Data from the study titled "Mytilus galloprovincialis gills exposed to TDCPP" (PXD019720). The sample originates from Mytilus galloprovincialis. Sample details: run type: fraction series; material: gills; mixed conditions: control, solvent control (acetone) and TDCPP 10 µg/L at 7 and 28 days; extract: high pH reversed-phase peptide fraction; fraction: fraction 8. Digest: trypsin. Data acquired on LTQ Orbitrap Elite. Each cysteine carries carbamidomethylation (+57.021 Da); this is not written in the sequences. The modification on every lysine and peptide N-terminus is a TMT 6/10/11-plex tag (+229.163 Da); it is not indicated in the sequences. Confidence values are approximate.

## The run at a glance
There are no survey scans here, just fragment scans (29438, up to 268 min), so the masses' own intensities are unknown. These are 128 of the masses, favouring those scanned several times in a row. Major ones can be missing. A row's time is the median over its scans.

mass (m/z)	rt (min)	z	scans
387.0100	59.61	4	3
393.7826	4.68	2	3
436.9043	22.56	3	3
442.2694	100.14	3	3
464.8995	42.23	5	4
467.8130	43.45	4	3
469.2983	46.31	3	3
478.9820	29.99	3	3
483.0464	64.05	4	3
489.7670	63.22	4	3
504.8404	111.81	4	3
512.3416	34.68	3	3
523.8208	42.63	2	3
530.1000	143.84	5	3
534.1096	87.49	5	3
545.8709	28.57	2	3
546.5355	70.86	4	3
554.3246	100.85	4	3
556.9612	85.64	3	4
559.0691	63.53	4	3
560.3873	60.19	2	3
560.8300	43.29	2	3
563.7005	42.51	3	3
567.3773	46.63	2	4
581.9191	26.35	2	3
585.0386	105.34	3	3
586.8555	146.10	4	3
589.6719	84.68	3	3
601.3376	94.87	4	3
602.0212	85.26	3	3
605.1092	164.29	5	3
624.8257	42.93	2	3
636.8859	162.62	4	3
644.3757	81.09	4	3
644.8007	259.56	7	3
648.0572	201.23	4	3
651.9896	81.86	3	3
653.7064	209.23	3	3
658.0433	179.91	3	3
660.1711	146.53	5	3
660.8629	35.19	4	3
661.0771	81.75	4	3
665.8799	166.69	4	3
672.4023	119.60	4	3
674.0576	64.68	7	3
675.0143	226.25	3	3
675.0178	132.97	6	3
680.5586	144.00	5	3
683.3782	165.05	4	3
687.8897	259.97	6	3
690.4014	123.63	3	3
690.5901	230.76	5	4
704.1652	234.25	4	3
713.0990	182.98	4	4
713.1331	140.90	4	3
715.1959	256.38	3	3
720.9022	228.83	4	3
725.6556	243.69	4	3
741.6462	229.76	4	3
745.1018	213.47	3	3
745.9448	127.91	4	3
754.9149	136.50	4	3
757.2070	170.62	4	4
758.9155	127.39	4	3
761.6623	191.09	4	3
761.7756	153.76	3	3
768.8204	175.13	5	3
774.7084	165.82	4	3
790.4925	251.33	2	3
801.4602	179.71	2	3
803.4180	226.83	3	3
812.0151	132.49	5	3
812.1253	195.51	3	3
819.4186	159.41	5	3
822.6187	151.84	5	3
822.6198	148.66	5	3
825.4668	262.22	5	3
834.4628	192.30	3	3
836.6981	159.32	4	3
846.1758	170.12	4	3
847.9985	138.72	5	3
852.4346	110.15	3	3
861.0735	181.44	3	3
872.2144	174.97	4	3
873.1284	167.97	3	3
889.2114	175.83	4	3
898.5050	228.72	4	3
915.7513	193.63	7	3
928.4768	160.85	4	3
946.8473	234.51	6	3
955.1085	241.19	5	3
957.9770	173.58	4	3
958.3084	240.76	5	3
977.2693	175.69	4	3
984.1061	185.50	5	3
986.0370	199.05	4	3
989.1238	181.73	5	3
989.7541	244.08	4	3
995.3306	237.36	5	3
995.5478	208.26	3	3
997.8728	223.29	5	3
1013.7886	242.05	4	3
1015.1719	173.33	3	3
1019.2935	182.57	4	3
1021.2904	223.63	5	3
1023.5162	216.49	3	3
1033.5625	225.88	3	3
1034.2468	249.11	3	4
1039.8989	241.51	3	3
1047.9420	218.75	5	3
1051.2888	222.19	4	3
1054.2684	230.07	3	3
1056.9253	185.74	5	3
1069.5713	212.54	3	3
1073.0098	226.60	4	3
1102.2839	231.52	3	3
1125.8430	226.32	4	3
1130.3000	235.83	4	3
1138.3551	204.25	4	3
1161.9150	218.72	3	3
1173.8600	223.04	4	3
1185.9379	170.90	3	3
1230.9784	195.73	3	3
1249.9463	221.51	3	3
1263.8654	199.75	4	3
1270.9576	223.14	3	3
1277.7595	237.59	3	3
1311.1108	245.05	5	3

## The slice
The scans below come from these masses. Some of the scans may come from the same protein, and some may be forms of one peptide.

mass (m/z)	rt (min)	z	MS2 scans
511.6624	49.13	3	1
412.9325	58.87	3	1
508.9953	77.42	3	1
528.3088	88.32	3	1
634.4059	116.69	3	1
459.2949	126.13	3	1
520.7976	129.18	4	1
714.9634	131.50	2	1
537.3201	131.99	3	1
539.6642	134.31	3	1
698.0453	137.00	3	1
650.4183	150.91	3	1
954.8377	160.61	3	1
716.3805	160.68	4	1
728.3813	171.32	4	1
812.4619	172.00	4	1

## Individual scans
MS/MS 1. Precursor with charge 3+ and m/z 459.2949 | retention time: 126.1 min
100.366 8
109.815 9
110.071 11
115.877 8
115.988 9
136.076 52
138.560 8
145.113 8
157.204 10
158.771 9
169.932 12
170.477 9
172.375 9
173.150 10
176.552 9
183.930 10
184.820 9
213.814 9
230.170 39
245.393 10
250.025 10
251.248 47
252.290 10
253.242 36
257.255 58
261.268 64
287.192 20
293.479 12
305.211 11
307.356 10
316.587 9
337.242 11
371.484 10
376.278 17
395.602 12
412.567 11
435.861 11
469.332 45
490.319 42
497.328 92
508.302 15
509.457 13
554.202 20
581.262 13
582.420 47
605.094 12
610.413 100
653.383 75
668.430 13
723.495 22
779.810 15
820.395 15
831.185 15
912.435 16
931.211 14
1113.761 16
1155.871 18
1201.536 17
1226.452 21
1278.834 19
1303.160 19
Putative peptide: GPLIIYNK (almost certain, 99%)
Source protein: Large subunit ribosomal protein L4e (MGAL_10B017633, A0A8B6BT14)
Fragment assignments: y1 = 376.278, y2 = 490.319, y3 = 653.383, b1 = 287.192, b3 = 497.328, b4 = 610.413, b5 = 723.495, a3 = 469.332, a4 = 582.420, immonium Y = 136.076, whole tag = 230.170

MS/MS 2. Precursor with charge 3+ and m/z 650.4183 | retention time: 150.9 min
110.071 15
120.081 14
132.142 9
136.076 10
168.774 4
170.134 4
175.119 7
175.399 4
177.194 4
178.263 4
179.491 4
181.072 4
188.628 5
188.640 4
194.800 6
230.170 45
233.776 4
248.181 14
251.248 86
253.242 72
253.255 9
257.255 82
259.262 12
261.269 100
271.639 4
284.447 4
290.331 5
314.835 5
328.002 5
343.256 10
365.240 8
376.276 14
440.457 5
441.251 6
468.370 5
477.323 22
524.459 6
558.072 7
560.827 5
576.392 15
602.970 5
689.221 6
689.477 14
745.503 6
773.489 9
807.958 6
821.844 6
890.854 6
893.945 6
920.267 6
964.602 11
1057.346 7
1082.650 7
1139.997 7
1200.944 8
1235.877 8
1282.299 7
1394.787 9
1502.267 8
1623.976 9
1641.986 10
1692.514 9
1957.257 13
Putative peptide: GKELVFQLVTK (highly likely, 90%)
Source protein: PH domain-containing protein (MGAL_10B061972, A0A8B6BZ80)
Fragment assignments: y1 = 376.276, y1^2 = 188.640, y2 = 477.323, y3 = 576.392, y4 = 689.477, y6 = 964.602, b3 = 773.489, a3 = 745.503, immonium F = 120.081, whole tag = 230.170

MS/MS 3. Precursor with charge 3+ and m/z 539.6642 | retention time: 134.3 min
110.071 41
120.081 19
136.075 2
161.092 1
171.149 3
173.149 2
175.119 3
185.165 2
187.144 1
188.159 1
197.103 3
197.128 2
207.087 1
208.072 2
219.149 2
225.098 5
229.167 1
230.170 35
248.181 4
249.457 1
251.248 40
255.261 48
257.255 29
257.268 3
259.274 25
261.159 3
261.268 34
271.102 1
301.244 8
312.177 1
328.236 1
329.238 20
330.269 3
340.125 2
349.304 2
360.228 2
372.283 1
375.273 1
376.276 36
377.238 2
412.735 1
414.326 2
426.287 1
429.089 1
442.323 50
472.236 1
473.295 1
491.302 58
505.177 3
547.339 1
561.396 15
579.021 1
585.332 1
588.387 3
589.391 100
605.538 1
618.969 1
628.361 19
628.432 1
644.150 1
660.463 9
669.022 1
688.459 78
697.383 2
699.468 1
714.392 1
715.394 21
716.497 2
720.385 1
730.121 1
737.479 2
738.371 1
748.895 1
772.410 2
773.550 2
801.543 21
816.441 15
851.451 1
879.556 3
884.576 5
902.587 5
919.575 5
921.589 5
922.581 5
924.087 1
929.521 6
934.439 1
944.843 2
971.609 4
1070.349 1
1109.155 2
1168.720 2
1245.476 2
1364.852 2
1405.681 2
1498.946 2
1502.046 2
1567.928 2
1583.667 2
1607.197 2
Putative peptide: VLFVLTSHDK (almost certain, 99%)
Source protein: DJ-1/PfpI domain-containing protein (MGAL_10B009790, A0A8B6DHR2)
Fragment assignments: y1 = 376.276, y2 = 491.302, y3 = 628.361, y4 = 715.394, y5 = 816.441, y6 = 929.521, b1 = 329.238, b2 = 442.323, b3 = 589.391, b4 = 688.459, b5 = 801.543, b6 = 902.587, y2-18 = 473.295, y4-18 = 697.383, b6-18 = 884.576, b7-18 = 971.609, a1 = 301.244, a2 = 414.326, a3 = 561.396, a4 = 660.463, a5 = 773.550, internal SH-28 = 197.103, internal SH-18 = 207.087, internal SH = 225.098, internal LF = 261.159, internal SHD = 340.125, internal LFV = 360.228, immonium H = 110.071, immonium F = 120.081, whole tag = 230.170

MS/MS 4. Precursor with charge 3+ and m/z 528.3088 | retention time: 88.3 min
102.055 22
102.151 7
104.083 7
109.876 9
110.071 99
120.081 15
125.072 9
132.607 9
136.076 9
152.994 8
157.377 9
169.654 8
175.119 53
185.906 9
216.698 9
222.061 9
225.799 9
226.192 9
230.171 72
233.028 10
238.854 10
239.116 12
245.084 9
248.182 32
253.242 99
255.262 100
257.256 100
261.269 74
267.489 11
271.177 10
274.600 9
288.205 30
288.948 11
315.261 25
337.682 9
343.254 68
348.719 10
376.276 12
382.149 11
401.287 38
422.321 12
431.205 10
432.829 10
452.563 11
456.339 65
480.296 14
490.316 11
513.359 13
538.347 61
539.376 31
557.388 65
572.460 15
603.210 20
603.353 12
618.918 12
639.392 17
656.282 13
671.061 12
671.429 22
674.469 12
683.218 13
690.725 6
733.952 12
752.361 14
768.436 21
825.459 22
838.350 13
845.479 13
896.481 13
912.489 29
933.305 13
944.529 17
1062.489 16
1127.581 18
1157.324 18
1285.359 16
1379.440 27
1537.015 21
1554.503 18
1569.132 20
Putative peptide: IITNSGETHILR (almost certain, 99%)
Source protein: PH domain-containing protein (MGAL_10B061972, A0A8B6BZ80)
Fragment assignments: y1 = 175.119, y2 = 288.205, y3 = 401.287, y4 = 538.347, y5 = 639.392, y6 = 768.436, y7 = 825.459, y8 = 912.489, y10 = 1127.581, b1 = 343.254, b2 = 456.339, b3 = 557.388, b4 = 671.429, b7 = 944.529, y2-17 = 271.177, b3-18 = 539.376, a1 = 315.261, immonium E = 102.055, immonium H = 110.071, whole tag = 230.171

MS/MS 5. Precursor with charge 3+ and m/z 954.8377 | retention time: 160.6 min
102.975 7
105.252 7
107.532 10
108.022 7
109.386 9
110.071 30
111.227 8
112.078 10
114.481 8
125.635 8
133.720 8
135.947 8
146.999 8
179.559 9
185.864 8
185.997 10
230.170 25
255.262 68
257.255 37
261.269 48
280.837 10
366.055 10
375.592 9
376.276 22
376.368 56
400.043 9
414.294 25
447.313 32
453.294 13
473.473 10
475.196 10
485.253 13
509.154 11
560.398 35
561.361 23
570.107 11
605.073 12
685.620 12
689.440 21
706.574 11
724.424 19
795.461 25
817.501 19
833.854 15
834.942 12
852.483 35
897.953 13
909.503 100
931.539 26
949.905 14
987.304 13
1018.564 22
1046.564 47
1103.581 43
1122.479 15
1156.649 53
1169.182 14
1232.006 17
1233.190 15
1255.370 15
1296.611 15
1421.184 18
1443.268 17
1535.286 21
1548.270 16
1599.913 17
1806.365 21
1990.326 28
Putative peptide: AIFYAGGHGPMFDLPQNQEIAK (almost certain, 99%)
Source protein: DJ-1/PfpI domain-containing protein (MGAL_10B009790, A0A8B6DHR2)
Fragment assignments: y1 = 376.276, y2 = 447.313, y3 = 560.398, y4 = 689.440, y5 = 817.501, y6 = 931.539, y8 = 1156.649, b2 = 414.294, b3 = 561.361, b4 = 724.424, b5 = 795.461, b6 = 852.483, b7 = 909.503, b8 = 1046.564, b9 = 1103.581, a8 = 1018.564, immonium H = 110.071, whole tag = 230.170

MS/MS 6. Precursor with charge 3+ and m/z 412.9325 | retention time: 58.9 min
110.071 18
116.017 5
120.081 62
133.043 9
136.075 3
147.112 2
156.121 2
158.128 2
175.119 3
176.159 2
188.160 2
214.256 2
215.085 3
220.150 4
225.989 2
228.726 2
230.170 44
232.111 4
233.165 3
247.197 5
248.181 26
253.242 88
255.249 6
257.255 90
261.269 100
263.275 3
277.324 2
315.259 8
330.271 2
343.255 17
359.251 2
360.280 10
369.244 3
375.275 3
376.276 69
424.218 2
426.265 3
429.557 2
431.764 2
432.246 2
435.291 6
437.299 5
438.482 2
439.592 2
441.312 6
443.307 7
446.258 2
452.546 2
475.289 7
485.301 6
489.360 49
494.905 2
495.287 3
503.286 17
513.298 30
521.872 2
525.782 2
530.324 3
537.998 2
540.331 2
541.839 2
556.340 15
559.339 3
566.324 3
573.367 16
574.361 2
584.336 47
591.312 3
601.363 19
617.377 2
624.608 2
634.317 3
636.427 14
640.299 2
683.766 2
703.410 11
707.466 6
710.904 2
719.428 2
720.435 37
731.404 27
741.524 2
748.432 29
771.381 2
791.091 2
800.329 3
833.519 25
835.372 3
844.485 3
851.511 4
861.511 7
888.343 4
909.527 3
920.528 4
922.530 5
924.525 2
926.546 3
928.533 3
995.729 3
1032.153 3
Putative peptide: RGSAFIK (almost certain, 98%)
Source protein: Suppressor of tumorigenicity protein 13 (MGAL_10B089954, A0A8B6DGK3)
Fragment assignments: y1 = 376.276, y2 = 489.360, y3 = 636.427, y4 = 707.466, y6 = 851.511, y6^2 = 426.265, b3 = 530.324, b4 = 601.363, b5 = 748.432, b6 = 861.511, y1-17 = 359.251, b3-17 = 513.298, b4-17 = 584.336, b5-17 = 731.404, b6-17 = 844.485, a4 = 573.367, a5 = 720.435, a6 = 833.519, immonium F = 120.081, whole tag = 230.170

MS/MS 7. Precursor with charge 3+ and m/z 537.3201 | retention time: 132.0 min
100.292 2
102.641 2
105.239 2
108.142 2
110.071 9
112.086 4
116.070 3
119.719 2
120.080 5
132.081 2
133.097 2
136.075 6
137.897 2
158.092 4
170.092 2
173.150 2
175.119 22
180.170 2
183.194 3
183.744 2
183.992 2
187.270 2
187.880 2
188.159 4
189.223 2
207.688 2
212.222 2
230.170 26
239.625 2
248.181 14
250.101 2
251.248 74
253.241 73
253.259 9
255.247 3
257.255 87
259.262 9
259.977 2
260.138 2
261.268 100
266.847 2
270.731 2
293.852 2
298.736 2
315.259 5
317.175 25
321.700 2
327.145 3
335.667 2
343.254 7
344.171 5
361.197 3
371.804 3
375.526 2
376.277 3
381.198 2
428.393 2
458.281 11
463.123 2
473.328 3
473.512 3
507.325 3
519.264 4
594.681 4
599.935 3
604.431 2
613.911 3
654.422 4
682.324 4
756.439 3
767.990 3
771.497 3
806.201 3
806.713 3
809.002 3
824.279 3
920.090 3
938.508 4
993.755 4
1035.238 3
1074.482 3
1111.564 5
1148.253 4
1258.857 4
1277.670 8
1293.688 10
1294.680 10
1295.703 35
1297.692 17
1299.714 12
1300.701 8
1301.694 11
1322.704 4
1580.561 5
Putative peptide: LDKLYGTWR (highly likely, 90%)
Source protein: Large subunit ribosomal protein L4e (MGAL_10B017633, A0A8B6BT14)
Fragment assignments: y1 = 175.119, y2 = 361.197, y4 = 519.264, y4^2 = 260.138, y5 = 682.324, b1 = 343.254, b2 = 458.281, y1-17 = 158.092, y2-17 = 344.171, a1 = 315.259, immonium R-17 = 112.086, immonium Y = 136.075, whole tag = 230.170

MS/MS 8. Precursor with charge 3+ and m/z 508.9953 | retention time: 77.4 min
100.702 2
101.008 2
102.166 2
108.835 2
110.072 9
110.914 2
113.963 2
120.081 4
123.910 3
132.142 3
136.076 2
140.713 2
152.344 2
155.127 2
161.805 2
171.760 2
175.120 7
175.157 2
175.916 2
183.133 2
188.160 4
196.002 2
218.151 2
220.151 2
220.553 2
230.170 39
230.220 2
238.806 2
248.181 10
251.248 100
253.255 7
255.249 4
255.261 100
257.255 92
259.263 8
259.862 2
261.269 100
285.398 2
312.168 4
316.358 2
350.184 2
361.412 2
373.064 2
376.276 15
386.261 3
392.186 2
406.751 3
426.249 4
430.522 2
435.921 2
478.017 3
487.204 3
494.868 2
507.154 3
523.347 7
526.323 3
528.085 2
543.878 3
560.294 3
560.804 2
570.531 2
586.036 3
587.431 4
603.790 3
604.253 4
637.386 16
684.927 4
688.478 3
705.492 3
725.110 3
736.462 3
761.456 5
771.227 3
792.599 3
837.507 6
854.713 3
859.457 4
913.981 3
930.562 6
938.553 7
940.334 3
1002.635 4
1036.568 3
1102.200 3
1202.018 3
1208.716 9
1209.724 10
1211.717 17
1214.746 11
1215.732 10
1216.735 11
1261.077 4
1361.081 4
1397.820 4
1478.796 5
Putative peptide: KTTVNFK (highly likely, 90%)
Source protein: Programmed cell death protein 5 (MGAL_10B083068, A0A8B6E3F1)
Fragment assignments: y1 = 376.276, y2 = 523.347, y3 = 637.386, y4 = 736.462, y5 = 837.507, y6 = 938.553, b1 = 587.431, b2 = 688.478, b5 = 1002.635, b3-18^2 = 386.261, immonium F = 120.081, whole tag = 230.170

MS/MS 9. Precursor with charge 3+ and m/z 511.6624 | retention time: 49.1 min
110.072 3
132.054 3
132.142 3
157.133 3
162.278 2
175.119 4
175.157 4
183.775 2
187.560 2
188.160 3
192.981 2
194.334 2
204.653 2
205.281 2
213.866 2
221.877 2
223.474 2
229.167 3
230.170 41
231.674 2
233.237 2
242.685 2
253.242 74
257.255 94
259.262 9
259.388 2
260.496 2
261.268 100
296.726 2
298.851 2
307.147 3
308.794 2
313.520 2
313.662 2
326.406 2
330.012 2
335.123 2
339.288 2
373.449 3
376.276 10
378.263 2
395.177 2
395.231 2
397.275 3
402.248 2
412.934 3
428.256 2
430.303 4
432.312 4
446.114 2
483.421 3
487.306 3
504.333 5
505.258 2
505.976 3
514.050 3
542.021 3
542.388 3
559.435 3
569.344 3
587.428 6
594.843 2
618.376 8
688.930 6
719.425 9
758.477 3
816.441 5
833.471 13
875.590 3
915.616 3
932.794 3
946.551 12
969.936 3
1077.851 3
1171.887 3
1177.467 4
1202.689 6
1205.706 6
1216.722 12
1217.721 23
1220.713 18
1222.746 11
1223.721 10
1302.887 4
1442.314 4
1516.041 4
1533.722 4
Putative peptide: KINTNQK (highly likely, 90%)
Source protein: Large subunit ribosomal protein L4e (MGAL_10B017633, A0A8B6BT14)
Fragment assignments: y1 = 376.276, y2 = 504.333, y3 = 618.376, y4 = 719.425, y5 = 833.471, y6 = 946.551, b1 = 587.428, y2-17 = 487.306, y5-17 = 816.441, a1 = 559.435, whole tag = 230.170

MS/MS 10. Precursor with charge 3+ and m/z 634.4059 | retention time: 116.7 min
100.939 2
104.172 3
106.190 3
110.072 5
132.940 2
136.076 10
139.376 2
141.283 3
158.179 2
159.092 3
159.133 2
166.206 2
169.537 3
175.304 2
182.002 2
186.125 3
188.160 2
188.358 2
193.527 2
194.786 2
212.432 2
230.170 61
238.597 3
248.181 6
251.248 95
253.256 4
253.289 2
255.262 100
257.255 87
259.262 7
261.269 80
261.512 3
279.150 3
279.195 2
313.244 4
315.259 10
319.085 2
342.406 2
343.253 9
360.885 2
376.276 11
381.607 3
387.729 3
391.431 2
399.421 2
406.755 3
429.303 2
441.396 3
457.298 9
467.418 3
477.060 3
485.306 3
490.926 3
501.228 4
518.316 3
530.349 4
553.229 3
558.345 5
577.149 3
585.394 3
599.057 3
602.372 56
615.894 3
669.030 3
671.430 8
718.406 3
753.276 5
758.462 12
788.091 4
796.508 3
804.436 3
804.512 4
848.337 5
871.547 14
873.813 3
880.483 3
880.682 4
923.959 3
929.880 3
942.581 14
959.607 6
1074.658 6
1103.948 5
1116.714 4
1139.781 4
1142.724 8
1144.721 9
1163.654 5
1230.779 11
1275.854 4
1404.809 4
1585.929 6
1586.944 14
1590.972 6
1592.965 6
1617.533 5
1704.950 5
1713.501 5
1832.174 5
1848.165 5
Putative peptide: LNTISLAKPEK (almost certain, 99%)
Source protein: Programmed cell death protein 5 (MGAL_10B083068, A0A8B6E3F1)
Fragment assignments: y1 = 376.276, y3 = 602.372, y7 = 1230.779, y7^2 = 615.894, b1 = 343.253, b2 = 457.298, b3 = 558.345, b4 = 671.430, b5 = 758.462, b6 = 871.547, b7 = 942.581, a1 = 315.259, a2 = 429.303, a3 = 530.349, whole tag = 230.170

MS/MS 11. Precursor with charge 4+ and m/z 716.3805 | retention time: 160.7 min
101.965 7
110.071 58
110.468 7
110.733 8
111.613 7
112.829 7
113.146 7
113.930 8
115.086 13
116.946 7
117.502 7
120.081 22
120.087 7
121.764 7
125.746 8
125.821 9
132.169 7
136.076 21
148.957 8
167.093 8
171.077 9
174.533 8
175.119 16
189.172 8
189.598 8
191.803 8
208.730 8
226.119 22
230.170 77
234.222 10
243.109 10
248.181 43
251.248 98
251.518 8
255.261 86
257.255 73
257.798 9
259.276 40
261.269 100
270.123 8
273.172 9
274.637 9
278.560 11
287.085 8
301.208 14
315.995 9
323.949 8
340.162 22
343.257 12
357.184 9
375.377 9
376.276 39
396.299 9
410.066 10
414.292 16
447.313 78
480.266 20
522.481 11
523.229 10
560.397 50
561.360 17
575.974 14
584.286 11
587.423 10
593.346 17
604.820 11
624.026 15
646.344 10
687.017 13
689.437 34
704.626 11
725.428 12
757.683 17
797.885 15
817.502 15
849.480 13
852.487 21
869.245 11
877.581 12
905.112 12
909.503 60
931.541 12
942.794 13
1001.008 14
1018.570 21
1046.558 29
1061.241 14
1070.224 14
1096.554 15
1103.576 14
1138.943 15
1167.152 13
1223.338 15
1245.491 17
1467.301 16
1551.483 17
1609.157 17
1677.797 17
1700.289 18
The same neutral mass as scan 5, in a different charge state and at about the same time. Recurring here: scan 5's b8, b9, y1, y2, y3, y4, y5 and y6.
Putative peptide: AIFYAGGHGPMFDLPQNQEIAK (almost certain, 99%)
Source protein: DJ-1/PfpI domain-containing protein (MGAL_10B009790, A0A8B6DHR2)
Fragment assignments: y1 = 376.276, y2 = 447.313, y3 = 560.397, y4 = 689.437, y5 = 817.502, y6 = 931.541, b1 = 301.208, b2 = 414.292, b3 = 561.360, b6 = 852.487, b7 = 909.503, b8 = 1046.558, b9 = 1103.576, a8 = 1018.570, internal PQN = 340.162, immonium H = 110.071, immonium F = 120.081, immonium Y = 136.076, whole tag = 230.170

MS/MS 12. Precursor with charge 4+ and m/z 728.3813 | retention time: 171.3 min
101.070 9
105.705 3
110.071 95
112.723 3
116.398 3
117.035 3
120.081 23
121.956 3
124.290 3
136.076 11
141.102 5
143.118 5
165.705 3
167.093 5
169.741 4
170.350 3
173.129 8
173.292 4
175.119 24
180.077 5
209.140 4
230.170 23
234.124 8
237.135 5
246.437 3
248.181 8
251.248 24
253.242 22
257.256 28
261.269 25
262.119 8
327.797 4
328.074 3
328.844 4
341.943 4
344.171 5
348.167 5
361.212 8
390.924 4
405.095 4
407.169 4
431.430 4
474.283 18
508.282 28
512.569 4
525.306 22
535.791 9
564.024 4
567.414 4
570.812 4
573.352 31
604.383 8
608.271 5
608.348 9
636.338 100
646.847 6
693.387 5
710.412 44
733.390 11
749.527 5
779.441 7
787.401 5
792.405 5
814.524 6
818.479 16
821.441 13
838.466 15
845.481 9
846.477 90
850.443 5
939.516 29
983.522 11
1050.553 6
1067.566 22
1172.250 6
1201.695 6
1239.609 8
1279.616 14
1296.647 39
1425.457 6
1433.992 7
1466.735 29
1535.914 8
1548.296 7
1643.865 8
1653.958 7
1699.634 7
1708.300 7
Putative peptide: MFQPLHSLNFGIGGDQTQHVLWR (almost certain, 99%)
Source protein: Platelet-activating factor acetylhydrolase IB subunit beta/gamma (MGAL_10B041475, A0A8B6F6J2)
Fragment assignments: y1 = 175.119, y3 = 474.283, y4 = 573.352, y5 = 710.412, y6 = 838.466, y7 = 939.516, y8 = 1067.566, y10 = 1239.609, y11 = 1296.647, y13 = 1466.735, b1 = 361.212, b2 = 508.282, b3 = 636.338, b4 = 733.390, b5 = 846.477, b6 = 983.522, b7^2 = 535.791, y2-17 = 344.171, y5-17 = 693.387, y6-17 = 821.441, y8-17 = 1050.553, y11-17 = 1279.616, a3 = 608.348, a5 = 818.479, internal HV-28 = 209.140, internal NF-28 = 234.124, internal HV = 237.135, internal NF = 262.119, immonium Q = 101.070, immonium H = 110.071, immonium F = 120.081, whole tag = 230.170

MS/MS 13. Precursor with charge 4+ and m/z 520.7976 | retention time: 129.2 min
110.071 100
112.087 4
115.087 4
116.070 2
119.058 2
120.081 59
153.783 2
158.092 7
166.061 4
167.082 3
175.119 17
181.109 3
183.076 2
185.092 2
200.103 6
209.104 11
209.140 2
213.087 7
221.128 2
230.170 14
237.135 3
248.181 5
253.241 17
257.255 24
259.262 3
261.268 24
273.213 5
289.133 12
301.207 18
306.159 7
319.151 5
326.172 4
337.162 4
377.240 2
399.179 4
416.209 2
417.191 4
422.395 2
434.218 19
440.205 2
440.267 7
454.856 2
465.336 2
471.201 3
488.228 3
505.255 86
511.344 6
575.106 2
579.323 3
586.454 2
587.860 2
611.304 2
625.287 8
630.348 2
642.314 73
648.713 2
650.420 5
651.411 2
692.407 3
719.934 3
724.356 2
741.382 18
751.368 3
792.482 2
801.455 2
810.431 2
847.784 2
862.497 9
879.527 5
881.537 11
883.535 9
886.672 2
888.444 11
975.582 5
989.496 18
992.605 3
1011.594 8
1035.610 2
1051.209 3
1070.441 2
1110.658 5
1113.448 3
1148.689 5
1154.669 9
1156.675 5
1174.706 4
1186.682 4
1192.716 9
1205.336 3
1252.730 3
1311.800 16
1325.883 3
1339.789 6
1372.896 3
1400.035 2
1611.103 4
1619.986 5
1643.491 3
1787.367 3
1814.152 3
Putative peptide: APIRPDIVTFVHAQMR (almost certain, 99%)
Source protein: Large subunit ribosomal protein L4e (MGAL_10B017633, A0A8B6BT14)
Fragment assignments: y1 = 175.119, y2 = 306.159, y3 = 434.218, y4 = 505.255, y5 = 642.314, y6 = 741.382, y7 = 888.444, y8 = 989.496, b1 = 301.207, b3 = 511.344, b6 = 879.527, b6^2 = 440.267, b7 = 992.605, b9 = 1192.716, b10 = 1339.789, b11^2 = 719.934, y1-17 = 158.092, y2-17 = 289.133, y3-18 = 416.209, y3-17 = 417.191, y4-17 = 488.228, y5-17 = 625.287, y6-17 = 724.356, b4-17 = 650.420, b6-17 = 862.497, b7-17 = 975.582, b9-18 = 1174.706, b9-18^2 = 587.860, a1 = 273.213, a10 = 1311.800, internal HA-28 = 181.109, internal PD-28 = 185.092, internal AQ = 200.103, internal HA = 209.104, internal VH-28 = 209.140, internal PD = 213.087, internal VH = 237.135, internal PDI = 326.172, internal HAQ = 337.162, internal PIRPD = 579.323, internal PIRPDI = 692.407, immonium H = 110.071, immonium R-17 = 112.087, immonium F = 120.081, whole tag = 230.170

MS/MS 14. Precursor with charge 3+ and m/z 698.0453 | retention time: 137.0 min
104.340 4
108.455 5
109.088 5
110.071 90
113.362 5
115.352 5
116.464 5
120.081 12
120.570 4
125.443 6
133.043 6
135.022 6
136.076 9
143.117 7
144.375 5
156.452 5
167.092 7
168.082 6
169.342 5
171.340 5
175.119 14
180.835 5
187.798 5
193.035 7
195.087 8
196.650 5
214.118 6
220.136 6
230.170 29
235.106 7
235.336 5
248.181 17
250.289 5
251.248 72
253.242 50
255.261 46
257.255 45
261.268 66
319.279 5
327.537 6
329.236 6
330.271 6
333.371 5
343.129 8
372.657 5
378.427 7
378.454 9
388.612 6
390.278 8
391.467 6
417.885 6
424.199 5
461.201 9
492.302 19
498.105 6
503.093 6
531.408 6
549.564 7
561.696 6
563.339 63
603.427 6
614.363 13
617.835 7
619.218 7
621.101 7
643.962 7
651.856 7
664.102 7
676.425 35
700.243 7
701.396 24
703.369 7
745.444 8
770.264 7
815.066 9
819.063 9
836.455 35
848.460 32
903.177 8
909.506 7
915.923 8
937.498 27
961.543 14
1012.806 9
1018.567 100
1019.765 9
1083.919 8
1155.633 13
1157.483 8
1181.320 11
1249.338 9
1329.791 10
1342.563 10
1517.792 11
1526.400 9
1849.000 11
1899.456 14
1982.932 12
Putative peptide: VYAICTHGIFSGPAITR (almost certain, 99%)
Source protein: ribose-phosphate diphosphokinase (MGAL_10B054929, A0A8B6BMP0)
Fragment assignments: y1 = 175.119, y6 = 614.363, y7 = 701.396, y8 = 848.460, y9 = 961.543, y10 = 1018.567, y11 = 1155.633, b1 = 329.236, b2 = 492.302, b3 = 563.339, b4 = 676.425, b5 = 836.455, b6 = 937.498, b12-18 = 1517.792, a6 = 909.506, immonium H = 110.071, immonium F = 120.081, immonium C(cam) = 133.043, immonium Y = 136.076, whole tag = 230.170

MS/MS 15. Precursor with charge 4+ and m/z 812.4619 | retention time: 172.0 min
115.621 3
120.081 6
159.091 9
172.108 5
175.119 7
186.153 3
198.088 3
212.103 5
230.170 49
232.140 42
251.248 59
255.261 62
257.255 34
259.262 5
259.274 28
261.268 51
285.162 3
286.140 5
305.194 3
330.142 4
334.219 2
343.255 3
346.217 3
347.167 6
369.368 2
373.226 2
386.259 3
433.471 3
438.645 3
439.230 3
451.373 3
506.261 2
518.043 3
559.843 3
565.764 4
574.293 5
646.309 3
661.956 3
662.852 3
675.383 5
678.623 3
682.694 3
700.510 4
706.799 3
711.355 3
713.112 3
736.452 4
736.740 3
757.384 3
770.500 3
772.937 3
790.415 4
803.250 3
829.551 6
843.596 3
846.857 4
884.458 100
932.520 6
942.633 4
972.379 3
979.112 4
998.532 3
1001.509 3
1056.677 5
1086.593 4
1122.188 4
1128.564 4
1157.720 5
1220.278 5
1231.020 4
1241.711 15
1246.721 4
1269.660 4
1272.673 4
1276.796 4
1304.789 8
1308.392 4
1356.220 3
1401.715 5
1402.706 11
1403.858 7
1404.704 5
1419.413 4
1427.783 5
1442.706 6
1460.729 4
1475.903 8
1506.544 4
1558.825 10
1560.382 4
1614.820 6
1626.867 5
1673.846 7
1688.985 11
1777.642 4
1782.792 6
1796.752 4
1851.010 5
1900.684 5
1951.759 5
Putative peptide: LKELGGTFVAVDMWKPNVQVDGR (almost certain, 99%)
Source protein: DJ-1/PfpI domain-containing protein (MGAL_10B009790, A0A8B6DHR2)
Fragment assignments: y1 = 175.119, y2 = 232.140, y3 = 347.167, y5 = 574.293, y8 = 884.458, y9 = 1241.711, y10 = 1427.783, y11 = 1558.825, y12 = 1673.846, b1 = 343.255, b2 = 700.510, b3 = 829.551, b4 = 942.633, b6 = 1056.677, b7 = 1157.720, b8 = 1304.789, b9 = 1403.858, b12 = 1688.985, y3-17 = 330.142, a8 = 1276.796, internal AVD = 286.140, internal PNVQ = 439.230, internal MWK = 675.383, immonium F = 120.081, immonium W = 159.091, whole tag = 230.170

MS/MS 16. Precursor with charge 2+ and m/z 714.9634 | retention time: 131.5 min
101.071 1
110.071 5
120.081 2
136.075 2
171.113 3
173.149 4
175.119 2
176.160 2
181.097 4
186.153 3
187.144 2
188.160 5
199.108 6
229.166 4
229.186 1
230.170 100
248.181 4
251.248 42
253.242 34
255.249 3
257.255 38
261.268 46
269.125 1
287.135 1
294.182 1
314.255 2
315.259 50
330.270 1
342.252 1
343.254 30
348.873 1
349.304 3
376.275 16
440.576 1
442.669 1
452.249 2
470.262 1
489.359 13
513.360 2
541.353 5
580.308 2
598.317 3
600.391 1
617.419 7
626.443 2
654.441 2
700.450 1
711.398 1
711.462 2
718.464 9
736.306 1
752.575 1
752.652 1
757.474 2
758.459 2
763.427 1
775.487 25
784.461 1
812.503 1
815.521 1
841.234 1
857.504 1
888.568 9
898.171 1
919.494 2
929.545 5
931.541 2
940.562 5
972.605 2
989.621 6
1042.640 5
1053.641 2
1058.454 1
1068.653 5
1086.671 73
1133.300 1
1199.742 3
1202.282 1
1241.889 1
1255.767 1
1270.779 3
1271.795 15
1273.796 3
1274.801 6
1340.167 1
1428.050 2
Putative peptide: IPTIGTQLK (almost certain, 99%)
Source protein: Vinculin (MGAL_10B058989, A0A8B6BJ49)
Fragment assignments: y1 = 376.275, y2 = 489.359, y3 = 617.419, y4 = 718.464, y5 = 775.487, y6 = 888.568, y7 = 989.621, y8 = 1086.671, b1 = 343.254, b3 = 541.353, b4 = 654.441, b5 = 711.462, b6 = 812.503, b7 = 940.562, b8 = 1053.641, y3-17 = 600.391, y4-18 = 700.450, y5-18 = 757.474, y5-17 = 758.459, y8-18 = 1068.653, a1 = 315.259, a3 = 513.360, a4 = 626.443, internal GTQ-18 = 269.125, internal GTQ = 287.135, internal PTIGT = 470.262, internal PTIGTQ = 598.317, immonium Q = 101.071, whole tag = 230.170

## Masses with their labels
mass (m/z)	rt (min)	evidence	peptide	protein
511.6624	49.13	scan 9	KINTNQK	Large subunit ribosomal protein L4e (A0A8B6BT14)
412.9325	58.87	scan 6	RGSAFIK	Suppressor of tumorigenicity protein 13 (A0A8B6DGK3)
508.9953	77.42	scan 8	KTTVNFK	Programmed cell death protein 5 (A0A8B6E3F1)
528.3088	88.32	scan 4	IITNSGETHILR	PH domain-containing protein (A0A8B6BZ80)
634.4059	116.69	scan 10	LNTISLAKPEK	Programmed cell death protein 5 (A0A8B6E3F1)
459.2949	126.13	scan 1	GPLIIYNK	Large subunit ribosomal protein L4e (A0A8B6BT14)
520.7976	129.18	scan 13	APIRPDIVTFVHAQMR	Large subunit ribosomal protein L4e (A0A8B6BT14)
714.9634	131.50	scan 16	IPTIGTQLK	Vinculin (A0A8B6BJ49)
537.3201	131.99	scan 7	LDKLYGTWR	Large subunit ribosomal protein L4e (A0A8B6BT14)
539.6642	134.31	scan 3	VLFVLTSHDK	DJ-1/PfpI domain-containing protein (A0A8B6DHR2)
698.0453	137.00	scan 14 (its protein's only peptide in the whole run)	VYAICTHGIFSGPAITR	ribose-phosphate diphosphokinase (A0A8B6BMP0) (rests on one peptide)
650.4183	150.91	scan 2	GKELVFQLVTK	PH domain-containing protein (A0A8B6BZ80)
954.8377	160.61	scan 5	AIFYAGGHGPMFDLPQNQEIAK	DJ-1/PfpI domain-containing protein (A0A8B6DHR2)
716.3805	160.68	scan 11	AIFYAGGHGPMFDLPQNQEIAK	DJ-1/PfpI domain-containing protein (A0A8B6DHR2)
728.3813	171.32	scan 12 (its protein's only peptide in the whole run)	MFQPLHSLNFGIGGDQTQHVLWR	Platelet-activating factor acetylhydrolase IB subunit beta/gamma (A0A8B6F6J2) (rests on one peptide)
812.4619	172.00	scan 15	LKELGGTFVAVDMWKPNVQVDGR	DJ-1/PfpI domain-containing protein (A0A8B6DHR2)

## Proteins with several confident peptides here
- Scans 1, 7, 9 and 13: 4 peptides of Large subunit ribosomal protein L4e (MGAL_10B017633, A0A8B6BT14). These scans cover residues 398-413, 482-488, 574-581 and 628-636 of its 769 residues.
- Scans 2 and 4: 2 peptides of PH domain-containing protein (MGAL_10B061972, A0A8B6BZ80). These scans cover residues 111-121 and 183-194 of its 679 residues.
- Scans 3, 5, 11 and 15: 3 peptides of DJ-1/PfpI domain-containing protein (MGAL_10B009790, A0A8B6DHR2). These scans cover residues 23-32, 116-137 and 201-223 of its 244 residues.
- Scans 8 and 10: 2 peptides of Programmed cell death protein 5 (MGAL_10B083068, A0A8B6E3F1). These scans cover residues 59-69 and 109-115 of its 126 residues.